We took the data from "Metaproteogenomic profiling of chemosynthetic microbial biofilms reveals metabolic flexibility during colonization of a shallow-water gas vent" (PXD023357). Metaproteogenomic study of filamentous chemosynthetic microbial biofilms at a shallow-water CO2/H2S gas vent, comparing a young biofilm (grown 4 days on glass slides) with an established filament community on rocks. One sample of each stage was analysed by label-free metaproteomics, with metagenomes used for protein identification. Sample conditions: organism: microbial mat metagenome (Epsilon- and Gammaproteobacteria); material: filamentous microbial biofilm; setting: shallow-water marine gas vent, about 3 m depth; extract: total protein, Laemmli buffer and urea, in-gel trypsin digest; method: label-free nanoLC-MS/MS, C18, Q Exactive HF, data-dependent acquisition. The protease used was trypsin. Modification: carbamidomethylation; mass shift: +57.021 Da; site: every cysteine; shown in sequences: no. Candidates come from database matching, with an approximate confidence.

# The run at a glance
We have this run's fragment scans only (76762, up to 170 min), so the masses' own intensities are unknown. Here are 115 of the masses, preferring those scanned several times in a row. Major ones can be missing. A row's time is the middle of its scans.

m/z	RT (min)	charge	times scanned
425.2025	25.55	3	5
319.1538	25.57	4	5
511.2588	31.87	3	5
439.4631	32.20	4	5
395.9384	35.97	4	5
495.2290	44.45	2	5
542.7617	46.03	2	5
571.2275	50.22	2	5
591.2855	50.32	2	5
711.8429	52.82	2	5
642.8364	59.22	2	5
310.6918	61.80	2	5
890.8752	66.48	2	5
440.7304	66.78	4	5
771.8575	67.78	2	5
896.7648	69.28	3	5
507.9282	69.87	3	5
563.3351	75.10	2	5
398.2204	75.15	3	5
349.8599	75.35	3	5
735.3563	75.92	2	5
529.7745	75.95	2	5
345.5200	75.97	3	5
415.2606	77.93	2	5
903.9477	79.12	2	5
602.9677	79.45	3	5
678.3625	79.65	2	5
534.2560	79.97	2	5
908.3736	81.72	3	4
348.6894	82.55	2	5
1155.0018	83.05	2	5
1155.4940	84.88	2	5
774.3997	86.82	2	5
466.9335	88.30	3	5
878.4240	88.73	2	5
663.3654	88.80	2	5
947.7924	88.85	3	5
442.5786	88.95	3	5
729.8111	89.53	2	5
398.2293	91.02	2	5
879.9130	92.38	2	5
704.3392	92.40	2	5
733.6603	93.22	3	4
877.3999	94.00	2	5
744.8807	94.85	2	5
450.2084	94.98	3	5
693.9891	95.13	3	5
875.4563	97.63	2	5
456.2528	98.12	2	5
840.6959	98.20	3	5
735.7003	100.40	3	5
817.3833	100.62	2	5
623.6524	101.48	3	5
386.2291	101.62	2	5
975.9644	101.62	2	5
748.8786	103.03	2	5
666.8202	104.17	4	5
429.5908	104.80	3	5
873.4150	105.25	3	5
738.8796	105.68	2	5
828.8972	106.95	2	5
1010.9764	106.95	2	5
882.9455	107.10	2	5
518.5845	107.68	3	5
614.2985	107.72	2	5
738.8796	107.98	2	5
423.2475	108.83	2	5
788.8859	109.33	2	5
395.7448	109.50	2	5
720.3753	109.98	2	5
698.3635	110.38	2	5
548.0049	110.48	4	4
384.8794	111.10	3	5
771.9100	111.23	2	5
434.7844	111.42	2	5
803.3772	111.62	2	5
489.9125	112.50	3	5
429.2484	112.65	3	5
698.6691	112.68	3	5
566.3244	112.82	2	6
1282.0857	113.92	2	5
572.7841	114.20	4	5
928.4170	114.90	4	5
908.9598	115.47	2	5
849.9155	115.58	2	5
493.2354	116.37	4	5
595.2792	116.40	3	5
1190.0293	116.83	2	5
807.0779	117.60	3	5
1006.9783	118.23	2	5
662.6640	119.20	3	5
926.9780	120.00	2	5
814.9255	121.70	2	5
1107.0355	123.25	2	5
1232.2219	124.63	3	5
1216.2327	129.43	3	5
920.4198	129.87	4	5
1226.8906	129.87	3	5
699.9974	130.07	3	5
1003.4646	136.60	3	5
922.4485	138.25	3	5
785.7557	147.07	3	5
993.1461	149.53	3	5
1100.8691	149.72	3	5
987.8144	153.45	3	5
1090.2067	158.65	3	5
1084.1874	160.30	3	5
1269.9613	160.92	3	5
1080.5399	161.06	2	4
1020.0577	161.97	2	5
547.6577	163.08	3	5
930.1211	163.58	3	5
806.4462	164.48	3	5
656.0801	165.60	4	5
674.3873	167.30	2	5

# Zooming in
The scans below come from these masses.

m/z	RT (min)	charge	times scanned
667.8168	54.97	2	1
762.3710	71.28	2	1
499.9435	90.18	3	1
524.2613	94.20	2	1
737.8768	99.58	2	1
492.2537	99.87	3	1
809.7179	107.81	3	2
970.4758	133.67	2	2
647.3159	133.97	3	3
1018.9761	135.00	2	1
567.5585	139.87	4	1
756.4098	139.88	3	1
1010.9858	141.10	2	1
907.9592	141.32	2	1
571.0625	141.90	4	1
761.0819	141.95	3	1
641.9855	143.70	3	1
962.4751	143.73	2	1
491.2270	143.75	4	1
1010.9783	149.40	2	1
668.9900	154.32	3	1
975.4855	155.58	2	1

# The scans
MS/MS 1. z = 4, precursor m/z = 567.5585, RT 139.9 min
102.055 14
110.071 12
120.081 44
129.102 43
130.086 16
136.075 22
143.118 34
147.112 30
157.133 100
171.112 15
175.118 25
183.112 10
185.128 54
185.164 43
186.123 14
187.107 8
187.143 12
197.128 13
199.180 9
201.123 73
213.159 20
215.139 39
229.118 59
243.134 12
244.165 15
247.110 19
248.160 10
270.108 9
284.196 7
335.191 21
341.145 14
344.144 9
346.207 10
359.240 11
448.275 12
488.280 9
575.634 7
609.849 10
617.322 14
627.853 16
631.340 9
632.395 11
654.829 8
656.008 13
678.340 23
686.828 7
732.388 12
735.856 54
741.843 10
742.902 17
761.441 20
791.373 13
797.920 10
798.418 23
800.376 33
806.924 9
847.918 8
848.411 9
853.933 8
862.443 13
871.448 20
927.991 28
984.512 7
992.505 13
Labelled peaks:
| m/z | ion |
|---|---|
| 147.11 | y1 +K |
| 248.16 | y2 +T |
| 335.19 | y3 +S |
| 448.28 | y4 +L |
| 632.40 | y6 +AL |
| 761.44 | y7 +E |
| 806.92 | y14++ |
| 871.45 | y15++ +E |
| 927.99 | y16++ +L |
| 992.51 | y17++ +E |
| 185.13 | b2 +AL |
| 284.20 | b3 +V |
| 853.93 | b15++ |
| 129.10 | y1-H2O |
| 130.09 | y1-NH3 |
| 797.92 | y14-H2O++ |
| 798.42 | y14-NH3++ |
| 862.44 | y15-H2O++ |
| 157.13 | a2 |
| 102.06 | imm. E |
| 110.07 | imm. H |
Match: ALVELENTEHELKEALLSTK (confidence 0.99)

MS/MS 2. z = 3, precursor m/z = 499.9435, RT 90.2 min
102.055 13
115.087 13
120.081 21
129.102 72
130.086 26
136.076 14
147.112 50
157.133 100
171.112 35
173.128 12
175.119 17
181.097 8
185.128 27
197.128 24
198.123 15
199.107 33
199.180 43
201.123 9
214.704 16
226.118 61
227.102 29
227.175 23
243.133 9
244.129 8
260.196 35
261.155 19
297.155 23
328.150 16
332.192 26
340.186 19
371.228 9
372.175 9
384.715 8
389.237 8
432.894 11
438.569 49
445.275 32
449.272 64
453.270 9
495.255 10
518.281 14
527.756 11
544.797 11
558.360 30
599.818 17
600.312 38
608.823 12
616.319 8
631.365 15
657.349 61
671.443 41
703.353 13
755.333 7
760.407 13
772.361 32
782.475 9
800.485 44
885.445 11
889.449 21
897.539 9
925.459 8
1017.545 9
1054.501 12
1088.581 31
Labelled peaks:
| m/z | ion |
|---|---|
| 147.11 | y1 +K |
| 260.20 | y2 +L |
| 389.24 | y3 +E |
| 518.28 | y4 +E |
| 631.37 | y5 +L |
| 760.41 | y6 +E |
| 889.45 | y7 +E |
| 1017.55 | y8 +K |
| 1088.58 | y9 +A |
| 544.80 | y9++ |
| 608.82 | y10++ +Q |
| 657.35 | y11++ +P |
| 438.57 | y11+++ |
| 185.13 | b2 +AL |
| 129.10 | y1-H2O |
| 130.09 | y1-NH3 |
| 371.23 | y3-H2O |
| 599.82 | y10-H2O++ |
| 600.31 | y10-NH3++ |
| 157.13 | a2 |
| 297.16 | internal PQA |
| 372.18 | internal EEL |
| 102.06 | imm. E |
Match: ALPQAKEELEELK (confidence 0.99)

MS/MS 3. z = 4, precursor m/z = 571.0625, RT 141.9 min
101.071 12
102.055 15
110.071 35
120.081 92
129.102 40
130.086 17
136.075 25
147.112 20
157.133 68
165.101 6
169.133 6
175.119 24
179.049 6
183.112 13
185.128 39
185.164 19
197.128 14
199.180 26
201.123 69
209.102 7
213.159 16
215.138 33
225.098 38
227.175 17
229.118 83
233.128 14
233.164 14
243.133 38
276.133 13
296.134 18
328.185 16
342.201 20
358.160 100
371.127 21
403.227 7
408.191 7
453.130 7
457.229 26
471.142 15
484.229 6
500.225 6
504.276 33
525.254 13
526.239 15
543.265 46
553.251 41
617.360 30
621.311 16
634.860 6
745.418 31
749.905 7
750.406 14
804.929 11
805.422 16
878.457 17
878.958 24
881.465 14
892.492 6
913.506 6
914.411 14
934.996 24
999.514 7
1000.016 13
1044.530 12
Labelled peaks:
| m/z | ion |
|---|---|
| 147.11 | y1 +K |
| 634.86 | y11++ |
| 749.91 | y13++ +TE |
| 878.46 | y15++ +E(me)N |
| 935.00 | y16++ +L |
| 999.51 | y17++ +E |
| 185.13 | b2 +AL |
| 129.10 | y1-H2O |
| 130.09 | y1-NH3 |
| 157.13 | a2 |
| 102.06 | imm. E |
| 110.07 | imm. H |
| 878.96 | y15++ 13C |
| 1000.02 | y17++ 13C |
Match: ALVELE(me)NTEHELKEALLSTK (confidence 0.30) or ALVELENTE(me)HELKEALLSTK (confidence 0.05)
The site of the modification is ambiguous.

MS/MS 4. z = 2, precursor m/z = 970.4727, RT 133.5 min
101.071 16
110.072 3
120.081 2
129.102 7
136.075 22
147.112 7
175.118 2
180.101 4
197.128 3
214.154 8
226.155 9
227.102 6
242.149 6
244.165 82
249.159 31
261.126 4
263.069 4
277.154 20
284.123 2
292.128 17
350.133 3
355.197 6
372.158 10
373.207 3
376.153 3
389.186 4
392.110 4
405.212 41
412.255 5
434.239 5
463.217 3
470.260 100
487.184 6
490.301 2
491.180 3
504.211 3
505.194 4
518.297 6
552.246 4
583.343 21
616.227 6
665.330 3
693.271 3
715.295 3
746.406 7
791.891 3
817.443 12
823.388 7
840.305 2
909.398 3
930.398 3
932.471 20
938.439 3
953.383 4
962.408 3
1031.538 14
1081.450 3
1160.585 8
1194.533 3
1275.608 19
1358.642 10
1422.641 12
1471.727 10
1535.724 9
Labelled peaks:
| m/z | ion |
|---|---|
| 147.11 | y1 +K |
| 244.17 | y2 +P |
| 373.21 | y3 +E |
| 470.26 | y4 +P |
| 583.34 | y5 +I |
| 746.41 | y6 +Y |
| 817.44 | y7 +A |
| 932.47 | y8 +D |
| 1031.54 | y9 +V |
| 1160.59 | y10 +E |
| 1275.61 | y11 +D |
| 1422.64 | y12 +M(ox) |
| 1535.72 | y13 +L |
| 277.15 | b2 +IY |
| 405.21 | b3 +Q |
| 518.30 | b4 +L |
| 665.33 | b5 +M(ox) |
| 909.40 | b7 +DE |
| 1194.53 | b10 +VDA |
| 129.10 | y1-H2O |
| 226.16 | y2-H2O |
| 355.20 | y3-H2O |
| 1358.64 | y12-CH4SO |
| 1471.73 | y13-CH4SO |
| 823.39 | y14-H2O++ |
| 249.16 | a2 |
| 490.30 | a4 |
| 214.15 | internal QL-CO |
| 227.10 | internal PE |
| 242.15 | internal QL |
| 261.13 | internal LM(ox) |
| 263.07 | internal M(ox)D |
| 292.13 | internal YQ |
| 350.13 | internal DAY |
| 376.15 | internal LM(ox)D |
| 389.19 | internal QLM(ox) |
| 392.11 | internal M(ox)DE |
| 463.22 | internal DAYI |
| 491.18 | internal M(ox)DEV |
| 504.21 | internal QLM(ox)D |
| 505.19 | internal LM(ox)DE |
| 552.25 | internal YQLM(ox) |
| 101.07 | imm. Q |
| 136.08 | imm. Y |
Match: IYQLM(ox)DEVDAYIPEPK (confidence 0.99)

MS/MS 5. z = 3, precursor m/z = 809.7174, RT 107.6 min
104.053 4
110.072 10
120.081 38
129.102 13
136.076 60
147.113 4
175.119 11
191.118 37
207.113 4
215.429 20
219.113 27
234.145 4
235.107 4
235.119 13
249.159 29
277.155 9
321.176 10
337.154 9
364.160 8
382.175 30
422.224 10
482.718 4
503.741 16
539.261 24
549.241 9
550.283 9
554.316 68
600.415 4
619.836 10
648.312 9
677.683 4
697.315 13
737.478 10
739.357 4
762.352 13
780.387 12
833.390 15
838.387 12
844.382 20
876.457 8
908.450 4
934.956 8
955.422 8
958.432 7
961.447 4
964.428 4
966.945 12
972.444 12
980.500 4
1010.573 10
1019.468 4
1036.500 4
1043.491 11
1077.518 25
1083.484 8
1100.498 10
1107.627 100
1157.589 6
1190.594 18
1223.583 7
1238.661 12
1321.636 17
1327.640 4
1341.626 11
Labelled peaks:
| m/z | ion |
|---|---|
| 147.11 | y1 +K |
| 234.15 | y2 +S |
| 321.18 | y3 +S |
| 422.22 | y4 +T |
| 550.28 | y5 +Q |
| 697.32 | y6 +M(ox) |
| 844.38 | y7 +F |
| 972.44 | y8 +Q |
| 1100.50 | y9 +Q |
| 966.95 | y17++ |
| 219.11 | b2 +AF |
| 382.18 | b3 +Y |
| 1043.49 | b9 |
| 1327.64 | b12 +VNA |
| 129.10 | y1-H2O |
| 780.39 | y7-CH4SO |
| 908.45 | y8-CH4SO |
| 955.42 | y8-NH3 |
| 1036.50 | y9-CH4SO |
| 1083.48 | y9-NH3 |
| 958.43 | y17-NH3++ |
| 191.12 | a2 |
| 364.16 | internal PHE |
| 549.24 | internal PHEGQ |
| 648.31 | internal PHEGQV |
| 104.05 | imm. M |
| 110.07 | imm. H |
| 120.08 | imm. F |
| 136.08 | imm. Y |
Match: AFYIPHEGQVNAQQFM(ox)QTSSK (confidence 0.99)

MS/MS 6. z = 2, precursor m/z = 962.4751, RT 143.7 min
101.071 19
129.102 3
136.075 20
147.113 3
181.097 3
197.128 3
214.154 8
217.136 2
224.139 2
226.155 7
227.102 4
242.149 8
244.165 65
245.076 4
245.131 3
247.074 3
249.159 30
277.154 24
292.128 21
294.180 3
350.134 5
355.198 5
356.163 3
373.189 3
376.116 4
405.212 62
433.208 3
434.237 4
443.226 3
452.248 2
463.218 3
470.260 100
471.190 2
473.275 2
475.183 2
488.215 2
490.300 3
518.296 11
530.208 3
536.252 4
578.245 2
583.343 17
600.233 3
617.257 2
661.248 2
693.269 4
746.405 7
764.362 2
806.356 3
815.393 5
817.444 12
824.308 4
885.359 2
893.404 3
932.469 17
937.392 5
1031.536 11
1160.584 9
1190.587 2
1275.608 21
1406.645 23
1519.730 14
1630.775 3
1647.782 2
Against scan 4, the neutral mass is about 16.00 Da lighter. The peaks in common include that scan's y4, y5, y6, y7, y8, y9, y10 and y11. Moved by the same mass: that scan's b7 to 893.40, y12 to 1406.65, y13 to 1519.73.
Labelled peaks:
| m/z | ion |
|---|---|
| 147.11 | y1 +K |
| 244.17 | y2 +P |
| 470.26 | y4 +PE |
| 583.34 | y5 +I |
| 746.41 | y6 +Y |
| 817.44 | y7 +A |
| 932.47 | y8 +D |
| 1031.54 | y9 +V |
| 1160.58 | y10 +E |
| 1275.61 | y11 +D |
| 1406.65 | y12 +M |
| 1519.73 | y13 +L |
| 1647.78 | y14 +Q |
| 277.15 | b2 +IY |
| 405.21 | b3 +Q |
| 518.30 | b4 +L |
| 764.36 | b6 +MD |
| 893.40 | b7 +E |
| 129.10 | y1-H2O |
| 226.16 | y2-H2O |
| 355.20 | y3-H2O |
| 452.25 | y4-H2O |
| 1630.78 | y14-NH3 |
| 815.39 | y14-H2O++ |
| 249.16 | a2 |
| 490.30 | a4 |
| 214.15 | internal QL-CO |
| 217.14 | internal LM-CO |
| 227.10 | internal PE |
| 242.15 | internal QL |
| 245.08 | internal DE |
| 245.13 | internal LM |
| 247.07 | internal MD |
| 292.13 | internal YQ |
| 350.13 | internal DAY |
| 373.19 | internal QLM |
| 376.12 | internal MDE |
| 463.22 | internal DAYI |
| 475.18 | internal MDEV |
| 488.22 | internal QLMD |
| 536.25 | internal YQLM |
| 101.07 | imm. Q |
| 136.08 | imm. Y |
Match: IYQLMDEVDAYIPEPK (confidence 0.99)

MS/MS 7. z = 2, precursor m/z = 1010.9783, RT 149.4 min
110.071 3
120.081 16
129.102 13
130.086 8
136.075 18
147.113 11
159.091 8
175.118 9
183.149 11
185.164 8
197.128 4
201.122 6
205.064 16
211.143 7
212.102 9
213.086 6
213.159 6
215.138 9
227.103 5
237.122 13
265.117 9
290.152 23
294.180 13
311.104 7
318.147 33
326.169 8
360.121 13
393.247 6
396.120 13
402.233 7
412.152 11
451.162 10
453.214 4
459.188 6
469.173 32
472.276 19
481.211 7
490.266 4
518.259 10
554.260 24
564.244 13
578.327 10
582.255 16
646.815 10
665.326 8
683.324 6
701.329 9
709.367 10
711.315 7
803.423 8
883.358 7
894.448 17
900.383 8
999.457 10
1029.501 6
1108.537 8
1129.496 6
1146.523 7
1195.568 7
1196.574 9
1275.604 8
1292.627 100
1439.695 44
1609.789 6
Labelled peaks:
| m/z | ion |
|---|---|
| 147.11 | y1 +K |
| 294.18 | y2 +F |
| 393.25 | y3 +V |
| 578.33 | y5 +NA |
| 709.37 | y6 +M |
| 894.45 | y8 +NA |
| 1108.54 | y10 +VD |
| 1195.57 | y11 +S |
| 1292.63 | y12 +P |
| 646.82 | y12++ |
| 1439.70 | y13 +F |
| 1609.79 | y15 +GI |
| 265.12 | b2 +TY |
| 412.15 | b3 +M(ox) |
| 469.17 | b4 +G |
| 582.26 | b5 +I |
| 129.10 | y1-H2O |
| 130.09 | y1-NH3 |
| 1275.60 | y12-NH3 |
| 451.16 | b4-H2O |
| 518.26 | b5-CH4SO |
| 564.24 | b5-H2O |
| 665.33 | b6-CH4SO |
| 711.32 | b6-H2O |
| 237.12 | a2 |
| 554.26 | a5 |
| 205.06 | internal M(ox)G |
| 311.10 | internal YM(ox) |
| 318.15 | internal M(ox)GI |
| 481.21 | internal YM(ox)GI |
| 120.08 | imm. F |
| 136.08 | imm. Y |
| 1196.57 | y11 13C |
Match: TYM(ox)GIFPSVDNAMNAVFK (confidence 0.99)

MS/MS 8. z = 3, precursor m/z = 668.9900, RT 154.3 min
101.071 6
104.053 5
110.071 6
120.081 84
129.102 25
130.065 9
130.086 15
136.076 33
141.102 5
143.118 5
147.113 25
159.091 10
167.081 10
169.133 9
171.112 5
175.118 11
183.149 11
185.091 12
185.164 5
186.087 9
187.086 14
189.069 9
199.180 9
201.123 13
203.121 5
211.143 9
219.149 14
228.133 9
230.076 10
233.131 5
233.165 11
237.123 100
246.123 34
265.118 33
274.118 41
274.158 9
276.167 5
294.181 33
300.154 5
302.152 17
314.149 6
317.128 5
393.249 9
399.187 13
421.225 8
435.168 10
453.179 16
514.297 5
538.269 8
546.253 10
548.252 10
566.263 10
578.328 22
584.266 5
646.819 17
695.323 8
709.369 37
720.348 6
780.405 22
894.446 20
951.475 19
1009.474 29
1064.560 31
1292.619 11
Compared with scan 7, this peptide measures about 15.99 Da lighter. Shared peaks include that scan's y1, y2, y3, y5, y6, y8, y12 and y12++. Shifted by that mass: scan 7's b4 to 453.18, b5 to 566.26.
Labelled peaks:
| m/z | ion |
|---|---|
| 147.11 | y1 +K |
| 294.18 | y2 +F |
| 393.25 | y3 +V |
| 578.33 | y5 +NA |
| 709.37 | y6 +M |
| 780.41 | y7 +A |
| 894.45 | y8 +N |
| 1009.47 | y9 +D |
| 1292.62 | y12 +PSV |
| 646.82 | y12++ |
| 720.35 | y13++ +F |
| 265.12 | b2 +TY |
| 453.18 | b4 +MG |
| 566.26 | b5 +I |
| 129.10 | y1-H2O |
| 130.09 | y1-NH3 |
| 276.17 | y2-H2O |
| 435.17 | b4-H2O |
| 548.25 | b5-H2O |
| 695.32 | b6-H2O |
| 237.12 | a2 |
| 538.27 | a5 |
| 143.12 | internal GI-CO |
| 167.08 | internal PS-H2O |
| 171.11 | internal GI |
| 185.09 | internal PS |
| 186.09 | internal NA |
| 189.07 | internal MG |
| 230.08 | internal DN |
| 302.15 | internal MGI |
| 317.13 | internal NAM |
| 399.19 | internal PSVD |
| 584.27 | internal PSVDNA |
| 104.05 | imm. M |
| 120.08 | imm. F |
| 136.08 | imm. Y |
Match: TYMGIFPSVDNAMNAVFK (confidence 0.99)

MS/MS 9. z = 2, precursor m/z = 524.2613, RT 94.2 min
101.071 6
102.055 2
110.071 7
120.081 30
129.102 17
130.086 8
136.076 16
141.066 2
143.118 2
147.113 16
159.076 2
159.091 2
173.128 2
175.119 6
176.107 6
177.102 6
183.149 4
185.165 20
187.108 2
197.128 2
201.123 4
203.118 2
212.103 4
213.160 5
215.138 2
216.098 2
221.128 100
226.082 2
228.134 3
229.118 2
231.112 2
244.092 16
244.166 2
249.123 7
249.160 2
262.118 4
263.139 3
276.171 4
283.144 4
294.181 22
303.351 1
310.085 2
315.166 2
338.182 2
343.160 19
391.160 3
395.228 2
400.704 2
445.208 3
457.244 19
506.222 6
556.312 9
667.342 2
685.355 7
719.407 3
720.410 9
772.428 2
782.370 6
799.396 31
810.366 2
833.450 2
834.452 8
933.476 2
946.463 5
Labelled peaks:
| m/z | ion |
|---|---|
| 147.11 | y1 +K |
| 294.18 | y2 +F |
| 457.24 | y3 +Y |
| 556.31 | y4 +V |
| 685.36 | y5 +E |
| 799.40 | y6 +N |
| 946.46 | y7 +F |
| 249.12 | b2 +TF |
| 129.10 | y1-H2O |
| 130.09 | y1-NH3 |
| 276.17 | y2-H2O |
| 667.34 | y5-H2O |
| 782.37 | y6-NH3 |
| 231.11 | b2-H2O |
| 221.13 | a2 |
| 201.12 | internal EV-CO |
| 216.10 | internal NE-CO |
| 226.08 | internal NE-H2O |
| 229.12 | internal EV |
| 244.09 | internal NE |
| 262.12 | internal FN |
| 263.14 | internal VY |
| 343.16 | internal NEV |
| 391.16 | internal FNE |
| 506.22 | internal NEVY |
| 102.06 | imm. E |
| 120.08 | imm. F |
| 136.08 | imm. Y |
Match: TFNEVYFK (confidence 0.99)

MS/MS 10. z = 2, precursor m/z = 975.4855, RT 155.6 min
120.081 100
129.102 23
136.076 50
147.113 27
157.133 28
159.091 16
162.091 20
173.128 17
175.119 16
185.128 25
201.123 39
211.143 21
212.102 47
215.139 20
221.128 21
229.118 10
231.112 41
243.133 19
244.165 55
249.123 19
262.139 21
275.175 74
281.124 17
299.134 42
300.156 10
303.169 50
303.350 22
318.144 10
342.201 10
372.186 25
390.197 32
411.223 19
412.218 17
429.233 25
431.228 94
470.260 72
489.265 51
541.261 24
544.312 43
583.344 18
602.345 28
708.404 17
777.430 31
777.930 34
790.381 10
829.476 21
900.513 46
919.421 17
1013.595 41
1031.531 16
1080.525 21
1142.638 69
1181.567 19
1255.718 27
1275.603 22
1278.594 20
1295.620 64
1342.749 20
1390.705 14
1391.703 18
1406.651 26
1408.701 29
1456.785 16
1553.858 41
Compared with scan 6, the neutral mass is about 26.02 Da heavier. Recurring here: scan 6's y1, y2, y4, y5, y9, y11 and y12. Moved by the same mass: scan 6's b2 to 303.17, b3 to 431.23, b4 to 544.31, b6 to 790.38, b7 to 919.42.
Labelled peaks:
| m/z | ion |
|---|---|
| 147.11 | y1 +K |
| 244.17 | y2 +P |
| 470.26 | y4 +PE |
| 583.34 | y5 +I |
| 1031.53 | y9 |
| 1275.60 | y11 +DE |
| 1406.65 | y12 +M |
| 303.17 | b2 +(+26)-IY |
| 431.23 | b3 +Q |
| 544.31 | b4 +L |
| 790.38 | b6 +MD |
| 919.42 | b7 +E |
| 129.10 | y1-H2O |
| 275.18 | a2 |
| 136.08 | imm. Y |
Match: (+26)-IYQLMDEVDAYIPEPK (confidence 0.90)

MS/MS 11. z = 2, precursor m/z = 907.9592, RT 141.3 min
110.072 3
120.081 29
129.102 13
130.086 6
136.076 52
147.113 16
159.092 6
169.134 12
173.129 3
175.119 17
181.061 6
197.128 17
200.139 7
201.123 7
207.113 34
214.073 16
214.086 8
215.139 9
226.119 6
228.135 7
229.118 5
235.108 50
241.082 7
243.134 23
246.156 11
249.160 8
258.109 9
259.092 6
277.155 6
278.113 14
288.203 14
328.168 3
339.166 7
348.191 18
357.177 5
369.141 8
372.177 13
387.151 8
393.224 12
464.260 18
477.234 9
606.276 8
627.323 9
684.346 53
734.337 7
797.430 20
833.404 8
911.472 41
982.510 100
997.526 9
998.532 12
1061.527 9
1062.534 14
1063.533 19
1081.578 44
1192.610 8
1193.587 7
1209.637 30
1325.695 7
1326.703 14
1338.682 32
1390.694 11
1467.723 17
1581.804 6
Labelled peaks:
| m/z | ion |
|---|---|
| 175.12 | y1 +R |
| 246.16 | y2 +A |
| 393.22 | y3 +F |
| 464.26 | y4 +A |
| 627.32 | y5 +Y |
| 684.35 | y6 +G |
| 797.43 | y7 +L |
| 911.47 | y8 +N |
| 982.51 | y9 +A |
| 1081.58 | y10 +V |
| 1209.64 | y11 +Q |
| 1338.68 | y12 +E |
| 1467.72 | y13 +E |
| 235.11 | b2 +AY |
| 348.19 | b3 +I |
| 477.23 | b4 +E |
| 606.28 | b5 +E |
| 734.34 | b6 +Q |
| 833.40 | b7 +V |
| 1192.61 | y11-NH3 |
| 207.11 | a2 |
| 200.14 | internal QV-CO |
| 215.14 | internal IE-CO |
| 228.14 | internal QV |
| 241.08 | internal EE-H2O |
| 243.13 | internal IE |
| 249.16 | internal YI-CO |
| 258.11 | internal EQ |
| 259.09 | internal EE |
| 277.16 | internal YI |
| 339.17 | internal EQV-H2O |
| 357.18 | internal EQV |
| 369.14 | internal EEQ-H2O |
| 372.18 | internal IEE |
| 387.15 | internal EEQ |
| 120.08 | imm. F |
| 136.08 | imm. Y |
Match: AYIEEQVANLGYAFAR (confidence 0.99)

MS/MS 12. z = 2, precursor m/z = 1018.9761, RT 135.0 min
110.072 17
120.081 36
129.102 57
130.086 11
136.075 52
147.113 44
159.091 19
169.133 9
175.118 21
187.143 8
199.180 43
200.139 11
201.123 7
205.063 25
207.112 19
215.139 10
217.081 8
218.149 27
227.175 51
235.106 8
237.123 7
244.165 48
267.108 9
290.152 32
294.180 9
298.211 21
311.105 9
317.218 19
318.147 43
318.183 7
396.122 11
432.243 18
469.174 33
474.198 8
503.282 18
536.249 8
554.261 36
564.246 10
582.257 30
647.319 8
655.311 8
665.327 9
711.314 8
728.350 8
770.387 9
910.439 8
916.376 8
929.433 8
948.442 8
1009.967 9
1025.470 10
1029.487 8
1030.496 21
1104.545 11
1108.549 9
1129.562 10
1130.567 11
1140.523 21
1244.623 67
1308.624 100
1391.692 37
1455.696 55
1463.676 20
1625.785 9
Compared with scan 7, the neutral mass is about 16.00 Da heavier. The peaks in common include that scan's b4, b5, y1 and y2. Shifted by that mass: that scan's y8 to 910.44, y12 to 1308.62, y13 to 1455.70, y15 to 1625.79.
Labelled peaks:
| m/z | ion |
|---|---|
| 147.11 | y1 +K |
| 294.18 | y2 +F |
| 910.44 | y8 |
| 1025.47 | y9 +D |
| 1308.62 | y12 +PSV |
| 1455.70 | y13 +F |
| 728.35 | y13++ |
| 1625.79 | y15 +GI |
| 469.17 | b4 |
| 582.26 | b5 +I |
| 129.10 | y1-H2O |
| 130.09 | y1-NH3 |
| 554.26 | y10-NH3++ |
| 1244.62 | y12-CH4SO |
| 1391.69 | y13-CH4SO |
| 564.25 | b5-H2O |
| 665.33 | b6-CH4SO |
| 711.31 | b6-H2O |
| 237.12 | a2 |
| 1009.97 | p-H2O++ |
| 318.15 | internal M(ox)GI |
| 318.18 | internal GIF |
| 120.08 | imm. F |
| 136.08 | imm. Y |
Match: TYM(ox)GIFPSVDNAM(ox)NAVFK (confidence 0.90)

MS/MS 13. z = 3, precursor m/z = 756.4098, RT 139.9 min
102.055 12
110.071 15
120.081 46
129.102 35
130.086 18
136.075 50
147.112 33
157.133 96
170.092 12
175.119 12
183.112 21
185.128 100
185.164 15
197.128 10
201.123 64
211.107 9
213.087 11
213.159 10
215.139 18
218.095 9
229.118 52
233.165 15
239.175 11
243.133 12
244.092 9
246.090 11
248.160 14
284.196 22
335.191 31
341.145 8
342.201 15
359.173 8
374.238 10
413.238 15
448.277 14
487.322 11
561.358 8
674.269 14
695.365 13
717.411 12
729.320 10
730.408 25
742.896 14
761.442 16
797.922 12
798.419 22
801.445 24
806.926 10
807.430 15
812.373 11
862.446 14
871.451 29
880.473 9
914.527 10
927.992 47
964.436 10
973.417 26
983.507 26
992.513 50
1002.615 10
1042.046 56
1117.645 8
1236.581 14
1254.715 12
The same neutral mass as scan 1, in a different charge state and at about the same time. Shared peaks include that scan's y2, y3, y4, y7, y14++, y15++, y16++ and y17++.
Labelled peaks:
| m/z | ion |
|---|---|
| 147.11 | y1 +K |
| 248.16 | y2 +T |
| 335.19 | y3 +S |
| 448.28 | y4 +L |
| 561.36 | y5 +L |
| 761.44 | y7 +EA |
| 1002.62 | y9 +LK |
| 806.93 | y14++ |
| 871.45 | y15++ +E |
| 927.99 | y16++ +L |
| 992.51 | y17++ +E |
| 1042.05 | y18++ +V |
| 185.13 | b2 +AL |
| 284.20 | b3 +V |
| 413.24 | b4 +E |
| 129.10 | y1-H2O |
| 130.09 | y1-NH3 |
| 797.92 | y14-H2O++ |
| 798.42 | y14-NH3++ |
| 862.45 | y15-H2O++ |
| 983.51 | y17-H2O++ |
| 157.13 | a2 |
| 183.11 | internal LS-H2O |
| 185.16 | internal LV-CO |
| 201.12 | internal LS |
| 211.11 | internal VE-H2O |
| 213.16 | internal LV |
| 215.14 | internal EL-CO |
| 229.12 | internal VE |
| 243.13 | internal EL |
| 244.09 | internal EN |
| 342.20 | internal LVE |
| 102.06 | imm. E |
| 110.07 | imm. H |
| 807.43 | y14++ 13C |
Match: ALVELENTEHELKEALLSTK (confidence 0.99)

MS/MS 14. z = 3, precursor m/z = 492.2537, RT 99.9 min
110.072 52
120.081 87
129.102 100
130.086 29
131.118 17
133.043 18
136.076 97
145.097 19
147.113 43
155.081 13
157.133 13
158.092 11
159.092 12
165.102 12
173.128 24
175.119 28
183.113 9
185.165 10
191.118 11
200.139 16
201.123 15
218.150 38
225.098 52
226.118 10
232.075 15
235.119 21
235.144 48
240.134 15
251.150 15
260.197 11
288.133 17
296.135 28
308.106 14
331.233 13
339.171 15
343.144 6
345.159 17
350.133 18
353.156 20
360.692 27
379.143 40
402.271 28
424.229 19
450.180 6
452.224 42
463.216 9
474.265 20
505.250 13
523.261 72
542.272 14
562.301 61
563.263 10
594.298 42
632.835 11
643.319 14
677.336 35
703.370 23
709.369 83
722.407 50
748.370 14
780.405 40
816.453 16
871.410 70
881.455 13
Labelled peaks:
| m/z | ion |
|---|---|
| 147.11 | y1 +K |
| 218.15 | y2 +A |
| 331.23 | y3 +L |
| 402.27 | y4 +A |
| 562.30 | y5 +C |
| 709.37 | y6 +F |
| 780.41 | y7 +A |
| 881.46 | y8 +T |
| 225.10 | b2 +SH |
| 296.14 | b3 +A |
| 353.16 | b4 +G |
| 452.22 | b5 +V |
| 523.26 | b6 +A |
| 594.30 | b7 +A |
| 129.10 | y1-H2O |
| 130.09 | y1-NH3 |
| 200.14 | y2-H2O |
| 201.12 | y2-NH3 |
| 505.25 | b6-H2O |
| 677.34 | b8-H2O |
| 339.17 | b8-H2O++ |
| 748.37 | b9-H2O |
| 424.23 | a5 |
| 232.08 | internal CA |
| 308.11 | internal FC |
| 345.16 | internal CAL |
| 379.14 | internal AFC |
| 450.18 | internal AFCA |
| 110.07 | imm. H |
| 120.08 | imm. F |
| 133.04 | imm. C(cam) |
Match: SHAGVAATAFCALAK (confidence 0.99)

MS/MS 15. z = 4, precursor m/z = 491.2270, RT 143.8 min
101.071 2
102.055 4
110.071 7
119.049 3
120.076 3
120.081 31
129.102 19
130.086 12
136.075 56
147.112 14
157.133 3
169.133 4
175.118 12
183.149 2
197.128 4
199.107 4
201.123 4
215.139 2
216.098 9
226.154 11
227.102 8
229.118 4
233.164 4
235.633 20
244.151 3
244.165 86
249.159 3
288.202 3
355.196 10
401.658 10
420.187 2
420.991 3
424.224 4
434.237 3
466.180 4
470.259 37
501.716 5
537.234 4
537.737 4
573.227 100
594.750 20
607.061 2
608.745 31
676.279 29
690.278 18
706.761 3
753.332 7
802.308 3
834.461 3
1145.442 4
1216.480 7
Labelled peaks:
| m/z | ion |
|---|---|
| 147.11 | y1 +K |
| 244.17 | y2 +P |
| 470.26 | y4 +PE |
| 235.63 | y4++ |
| 802.31 | b6 |
| 1145.44 | b9 +EVD |
| 1216.48 | b10 +A |
| 129.10 | y1-H2O |
| 130.09 | y1-NH3 |
| 226.15 | y2-H2O |
| 355.20 | y3-H2O |
| 249.16 | a2 |
| 101.07 | imm. Q |
| 102.06 | imm. E |
| 136.08 | imm. Y |
Match: IYQLMDEVDAYIPEPK, carrying a calcium ion in place of two protons (+37.947 Da) at an undetermined site (confidence 0.40)

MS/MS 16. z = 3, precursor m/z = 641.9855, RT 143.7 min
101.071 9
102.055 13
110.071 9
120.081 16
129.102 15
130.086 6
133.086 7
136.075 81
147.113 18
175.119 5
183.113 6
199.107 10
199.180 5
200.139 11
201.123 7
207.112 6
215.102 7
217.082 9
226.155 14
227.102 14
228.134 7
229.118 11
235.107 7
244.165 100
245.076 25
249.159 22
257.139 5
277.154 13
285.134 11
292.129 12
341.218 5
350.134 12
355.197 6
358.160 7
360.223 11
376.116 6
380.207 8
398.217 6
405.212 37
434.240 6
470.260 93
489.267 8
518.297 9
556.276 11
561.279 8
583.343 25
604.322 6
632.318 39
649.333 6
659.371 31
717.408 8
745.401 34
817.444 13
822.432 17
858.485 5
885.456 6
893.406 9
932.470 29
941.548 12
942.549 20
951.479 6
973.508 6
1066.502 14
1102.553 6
The same neutral mass as scan 6, in a different charge state and at about the same time. The peaks in common include scan 6's b4, b7, y1, y2, y4, y5, y7 and y8.
Labelled peaks:
| m/z | ion |
|---|---|
| 147.11 | y1 +K |
| 244.17 | y2 +P |
| 470.26 | y4 +PE |
| 583.34 | y5 +I |
| 817.44 | y7 +AY |
| 932.47 | y8 +D |
| 277.15 | b2 +IY |
| 405.21 | b3 +Q |
| 518.30 | b4 +L |
| 649.33 | b5 +M |
| 893.41 | b7 +DE |
| 129.10 | y1-H2O |
| 130.09 | y1-NH3 |
| 226.16 | y2-H2O |
| 355.20 | y3-H2O |
| 249.16 | a2 |
| 199.11 | internal PE-CO |
| 201.12 | internal EV-CO |
| 207.11 | internal AY-CO |
| 215.10 | internal VD |
| 217.08 | internal DE-CO |
| 227.10 | internal PE |
| 229.12 | internal EV |
| 235.11 | internal AY |
| 245.08 | internal DE |
| 292.13 | internal YQ |
| 350.13 | internal DAY |
| 376.12 | internal MDE |
| 101.07 | imm. Q |
| 102.06 | imm. E |
| 136.08 | imm. Y |
Match: IYQLMDEVDAYIPEPK (confidence 0.99)

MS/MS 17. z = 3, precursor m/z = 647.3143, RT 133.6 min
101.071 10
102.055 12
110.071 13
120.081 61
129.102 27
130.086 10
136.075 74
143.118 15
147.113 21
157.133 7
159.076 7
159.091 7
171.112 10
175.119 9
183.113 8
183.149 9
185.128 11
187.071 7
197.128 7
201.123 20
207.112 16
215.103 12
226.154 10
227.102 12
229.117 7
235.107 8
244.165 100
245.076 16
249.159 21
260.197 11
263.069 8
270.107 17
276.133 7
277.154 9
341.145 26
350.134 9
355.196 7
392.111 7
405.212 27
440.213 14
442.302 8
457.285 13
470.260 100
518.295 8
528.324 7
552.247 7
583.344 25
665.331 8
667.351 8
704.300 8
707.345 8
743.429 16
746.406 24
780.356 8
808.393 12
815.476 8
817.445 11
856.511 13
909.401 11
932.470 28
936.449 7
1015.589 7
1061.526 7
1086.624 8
The same neutral mass as scan 4, in a different charge state and at about the same time. Shared peaks include that scan's b7, y1, y2, y4, y5, y6, y7 and y8.
Labelled peaks:
| m/z | ion |
|---|---|
| 147.11 | y1 +K |
| 244.17 | y2 +P |
| 470.26 | y4 +PE |
| 583.34 | y5 +I |
| 746.41 | y6 +Y |
| 817.45 | y7 +A |
| 932.47 | y8 +D |
| 277.15 | b2 +IY |
| 405.21 | b3 +Q |
| 518.30 | b4 +L |
| 665.33 | b5 +M(ox) |
| 780.36 | b6 +D |
| 909.40 | b7 +E |
| 129.10 | y1-H2O |
| 130.09 | y1-NH3 |
| 226.15 | y2-H2O |
| 355.20 | y3-H2O |
| 249.16 | a2 |
| 159.08 | internal DA-CO |
| 187.07 | internal DA |
| 201.12 | internal EV-CO |
| 207.11 | internal AY-CO |
| 215.10 | internal VD |
| 227.10 | internal PE |
| 229.12 | internal EV |
| 235.11 | internal AY |
| 245.08 | internal DE |
| 263.07 | internal M(ox)D |
| 350.13 | internal DAY |
| 392.11 | internal M(ox)DE |
| 552.25 | internal YQLM(ox) |
| 101.07 | imm. Q |
| 102.06 | imm. E |
| 136.08 | imm. Y |
Match: IYQLM(ox)DEVDAYIPEPK (confidence 0.99)

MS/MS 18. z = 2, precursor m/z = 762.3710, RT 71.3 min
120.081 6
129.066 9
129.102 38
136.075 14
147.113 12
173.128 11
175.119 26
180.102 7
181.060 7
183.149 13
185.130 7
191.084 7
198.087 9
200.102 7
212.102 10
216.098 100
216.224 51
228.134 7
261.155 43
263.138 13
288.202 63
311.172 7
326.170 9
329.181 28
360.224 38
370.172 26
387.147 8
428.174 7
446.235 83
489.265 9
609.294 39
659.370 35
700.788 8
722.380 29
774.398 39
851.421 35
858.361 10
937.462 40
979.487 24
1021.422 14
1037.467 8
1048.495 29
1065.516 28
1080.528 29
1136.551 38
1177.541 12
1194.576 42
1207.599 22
Labelled peaks:
| m/z | ion |
|---|---|
| 147.11 | y1 +K |
| 261.16 | y3 +GG |
| 360.22 | y4 +V |
| 489.27 | y5 +E |
| 659.37 | y7 +GL |
| 774.40 | y8 +D |
| 937.46 | y9 +Y |
| 1065.52 | y10 +Q |
| 1136.55 | y11 +A |
| 1207.60 | y12 +A |
| 216.10 | b3 +GTG |
| 129.10 | y1-H2O |
| 1048.50 | y10-NH3 |
| 198.09 | b3-H2O |
| 370.17 | b5-H2O |
| 200.10 | internal AQ |
| 136.08 | imm. Y |
Match: GTGTAAQYDGLEVGGK (confidence 0.99)

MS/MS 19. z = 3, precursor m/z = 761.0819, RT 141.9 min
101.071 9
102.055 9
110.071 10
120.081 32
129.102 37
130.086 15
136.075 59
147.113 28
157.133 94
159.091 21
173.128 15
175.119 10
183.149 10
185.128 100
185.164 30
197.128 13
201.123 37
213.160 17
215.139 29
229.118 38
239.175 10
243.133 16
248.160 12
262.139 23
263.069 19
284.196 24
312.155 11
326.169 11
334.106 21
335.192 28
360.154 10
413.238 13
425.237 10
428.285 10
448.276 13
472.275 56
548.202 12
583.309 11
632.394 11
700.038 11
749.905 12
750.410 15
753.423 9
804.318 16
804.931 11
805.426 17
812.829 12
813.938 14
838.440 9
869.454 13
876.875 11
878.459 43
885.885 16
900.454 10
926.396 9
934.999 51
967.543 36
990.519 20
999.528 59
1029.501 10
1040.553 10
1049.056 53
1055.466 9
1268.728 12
Labelled peaks:
| m/z | ion |
|---|---|
| 147.11 | y1 +K |
| 248.16 | y2 +T |
| 335.19 | y3 +S |
| 448.28 | y4 +L |
| 632.39 | y6 +AL |
| 1268.73 | y11 |
| 813.94 | y14++ +NTE(me) |
| 878.46 | y15++ +E |
| 935.00 | y16++ +L |
| 999.53 | y17++ +E |
| 1049.06 | y18++ +V |
| 185.13 | b2 +AL |
| 284.20 | b3 +V |
| 413.24 | b4 +E |
| 129.10 | y1-H2O |
| 130.09 | y1-NH3 |
| 804.93 | y14-H2O++ |
| 805.43 | y14-NH3++ |
| 869.45 | y15-H2O++ |
| 990.52 | y17-H2O++ |
| 157.13 | a2 |
| 173.13 | internal LS-CO |
| 185.16 | internal LV-CO |
| 201.12 | internal LS |
| 213.16 | internal LV |
| 215.14 | internal EL-CO |
| 229.12 | internal VE |
| 243.13 | internal EL |
| 102.06 | imm. E |
| 110.07 | imm. H |
Match: ALVELENTE(me)HELKEALLSTK (confidence 0.45) or ALVELE(me)NTEHELKEALLSTK (confidence 0.20) or ALVELENTEHELKE(me)ALLSTK (confidence 0.10) or ALVELENTEHE(me)LKEALLSTK (confidence 0.05)
The site of the modification is ambiguous.

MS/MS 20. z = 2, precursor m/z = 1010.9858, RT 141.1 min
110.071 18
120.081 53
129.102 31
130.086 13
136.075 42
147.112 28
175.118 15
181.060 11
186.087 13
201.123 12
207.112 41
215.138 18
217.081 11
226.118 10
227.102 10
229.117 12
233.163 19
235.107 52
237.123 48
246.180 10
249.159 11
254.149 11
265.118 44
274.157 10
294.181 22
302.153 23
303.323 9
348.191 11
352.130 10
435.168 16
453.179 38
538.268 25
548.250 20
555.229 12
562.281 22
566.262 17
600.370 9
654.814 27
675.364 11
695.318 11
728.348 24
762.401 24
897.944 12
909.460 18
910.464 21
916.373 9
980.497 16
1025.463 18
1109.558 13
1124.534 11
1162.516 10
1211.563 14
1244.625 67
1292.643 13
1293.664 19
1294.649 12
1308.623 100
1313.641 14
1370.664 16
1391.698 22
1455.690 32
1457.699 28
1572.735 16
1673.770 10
The same precursor as scan 7, but 8 min earlier. A modification may sit on another residue here, which would move the fragments between the two sites. Recurring here: that scan's b2, y1 and y2.
Labelled peaks:
| m/z | ion |
|---|---|
| 147.11 | y1 +K |
| 294.18 | y2 +F |
| 1025.46 | y9 |
| 1124.53 | y10 +V |
| 1211.56 | y11 +S |
| 1308.62 | y12 +P |
| 654.81 | y12++ |
| 1455.69 | y13 +F |
| 728.35 | y13++ |
| 265.12 | b2 +TY |
| 453.18 | b4 +MG |
| 566.26 | b5 +I |
| 129.10 | y1-H2O |
| 130.09 | y1-NH3 |
| 1244.63 | y12-CH4SO |
| 1391.70 | y13-CH4SO |
| 435.17 | b4-H2O |
| 548.25 | b5-H2O |
| 695.32 | b6-H2O |
| 237.12 | a2 |
| 538.27 | a5 |
| 186.09 | internal NA |
| 302.15 | internal MGI |
| 352.13 | internal YMG |
| 120.08 | imm. F |
| 136.08 | imm. Y |
Match: TYMGIFPSVDNAM(ox)NAVFK (confidence 0.90)

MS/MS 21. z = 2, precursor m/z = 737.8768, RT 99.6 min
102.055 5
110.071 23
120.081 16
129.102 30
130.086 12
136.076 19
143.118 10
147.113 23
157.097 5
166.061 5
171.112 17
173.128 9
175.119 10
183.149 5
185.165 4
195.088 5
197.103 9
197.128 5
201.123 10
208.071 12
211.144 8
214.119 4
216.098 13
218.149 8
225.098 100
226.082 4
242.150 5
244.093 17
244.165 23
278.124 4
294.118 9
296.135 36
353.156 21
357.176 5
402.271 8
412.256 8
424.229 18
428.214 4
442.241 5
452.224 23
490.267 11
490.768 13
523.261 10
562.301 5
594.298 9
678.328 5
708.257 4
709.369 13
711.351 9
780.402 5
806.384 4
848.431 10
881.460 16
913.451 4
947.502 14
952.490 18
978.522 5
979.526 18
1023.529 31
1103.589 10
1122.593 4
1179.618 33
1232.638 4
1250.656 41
Same neutral mass as scan 14, in a different charge state and at about the same time. The peaks in common include scan 14's b7, y1, y2, y4, y5, y6, y7 and y8.
Labelled peaks:
| m/z | ion |
|---|---|
| 147.11 | y1 +K |
| 218.15 | y2 +A |
| 402.27 | y4 +AL |
| 562.30 | y5 +C |
| 709.37 | y6 +F |
| 780.40 | y7 +A |
| 881.46 | y8 +T |
| 952.49 | y9 +A |
| 1023.53 | y10 +A |
| 1122.59 | y11 +V |
| 1179.62 | y12 +G |
| 1250.66 | y13 +A |
| 225.10 | b2 +SH |
| 296.14 | b3 +A |
| 353.16 | b4 +G |
| 452.22 | b5 +V |
| 523.26 | b6 +A |
| 594.30 | b7 +A |
| 913.45 | b10 +TAF |
| 129.10 | y1-H2O |
| 130.09 | y1-NH3 |
| 201.12 | y2-NH3 |
| 1232.64 | y13-H2O |
| 278.12 | b3-H2O |
| 197.10 | a2 |
| 424.23 | a5 |
| 143.12 | internal VA-CO |
| 157.10 | internal GV |
| 171.11 | internal VA |
| 242.15 | internal VAA |
| 110.07 | imm. H |
| 120.08 | imm. F |
Match: SHAGVAATAFCALAK (confidence 0.99)

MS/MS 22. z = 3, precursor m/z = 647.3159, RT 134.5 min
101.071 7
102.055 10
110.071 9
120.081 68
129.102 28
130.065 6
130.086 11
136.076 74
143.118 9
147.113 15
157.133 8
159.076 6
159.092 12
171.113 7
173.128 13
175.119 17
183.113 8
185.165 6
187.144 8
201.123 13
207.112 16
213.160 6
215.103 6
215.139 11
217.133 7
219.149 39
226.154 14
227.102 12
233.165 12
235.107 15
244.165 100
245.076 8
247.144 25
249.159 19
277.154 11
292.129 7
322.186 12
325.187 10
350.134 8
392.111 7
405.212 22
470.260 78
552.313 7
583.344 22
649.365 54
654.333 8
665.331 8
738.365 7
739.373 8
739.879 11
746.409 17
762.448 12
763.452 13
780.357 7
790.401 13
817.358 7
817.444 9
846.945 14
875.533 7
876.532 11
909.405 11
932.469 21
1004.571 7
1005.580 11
Same precursor as scan 17. Shared peaks include scan 17's b7, y1, y2, y4, y5, y6, y7 and y8.
Labelled peaks:
| m/z | ion |
|---|---|
| 147.11 | y1 +K |
| 244.17 | y2 +P |
| 470.26 | y4 +PE |
| 583.34 | y5 +I |
| 746.41 | y6 +Y |
| 817.44 | y7 +A |
| 932.47 | y8 +D |
| 277.15 | b2 +IY |
| 405.21 | b3 +Q |
| 665.33 | b5 +LM(ox) |
| 780.36 | b6 +D |
| 909.41 | b7 +E |
| 129.10 | y1-H2O |
| 130.09 | y1-NH3 |
| 226.15 | y2-H2O |
| 249.16 | a2 |
| 350.13 | internal DAY |
| 392.11 | internal M(ox)DE |
| 101.07 | imm. Q |
| 102.06 | imm. E |
| 136.08 | imm. Y |
Match: IYQLM(ox)DEVDAYIPEPK (confidence 0.99)

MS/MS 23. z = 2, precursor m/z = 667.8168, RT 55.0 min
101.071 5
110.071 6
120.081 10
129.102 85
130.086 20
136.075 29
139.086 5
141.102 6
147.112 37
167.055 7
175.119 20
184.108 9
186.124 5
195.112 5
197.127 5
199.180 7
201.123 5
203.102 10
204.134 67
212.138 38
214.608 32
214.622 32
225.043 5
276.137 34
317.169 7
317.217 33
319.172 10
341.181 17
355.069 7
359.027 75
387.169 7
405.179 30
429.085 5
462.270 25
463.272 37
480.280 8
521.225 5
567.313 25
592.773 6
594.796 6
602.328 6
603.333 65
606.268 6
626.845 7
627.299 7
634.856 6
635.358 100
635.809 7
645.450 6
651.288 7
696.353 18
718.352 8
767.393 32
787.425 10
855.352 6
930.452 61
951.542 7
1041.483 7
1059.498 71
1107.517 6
Labelled peaks: none
Match: no reliable match

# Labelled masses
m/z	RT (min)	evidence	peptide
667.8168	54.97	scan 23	no label
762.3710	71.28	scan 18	GTGTAAQYDGLEVGGK
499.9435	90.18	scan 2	ALPQAKEELEELK
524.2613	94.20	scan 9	TFNEVYFK
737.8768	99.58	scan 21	SHAGVAATAFCALAK
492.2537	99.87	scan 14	SHAGVAATAFCALAK
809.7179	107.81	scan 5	AFYIPHEGQVNAQQFM(ox)QTSSK
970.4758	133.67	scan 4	IYQLM(ox)DEVDAYIPEPK
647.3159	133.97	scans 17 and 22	IYQLM(ox)DEVDAYIPEPK
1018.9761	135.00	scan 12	TYM(ox)GIFPSVDNAM(ox)NAVFK
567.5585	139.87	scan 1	ALVELENTEHELKEALLSTK
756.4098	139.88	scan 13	ALVELENTEHELKEALLSTK
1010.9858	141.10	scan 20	TYMGIFPSVDNAM(ox)NAVFK
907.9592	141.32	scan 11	AYIEEQVANLGYAFAR
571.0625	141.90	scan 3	ALVELE(me)NTEHELKEALLSTK (only a guess)
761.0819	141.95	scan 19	ALVELENTE(me)HELKEALLSTK (only a guess)
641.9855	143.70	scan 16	IYQLMDEVDAYIPEPK
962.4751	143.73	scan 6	IYQLMDEVDAYIPEPK
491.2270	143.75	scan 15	IYQLMDEVDAYIPEPK with a calcium ion in place of two protons (+37.947 Da) (unlocalised) (only a guess)
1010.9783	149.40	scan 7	TYM(ox)GIFPSVDNAMNAVFK
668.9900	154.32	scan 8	TYMGIFPSVDNAMNAVFK
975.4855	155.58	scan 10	(+26)-IYQLMDEVDAYIPEPK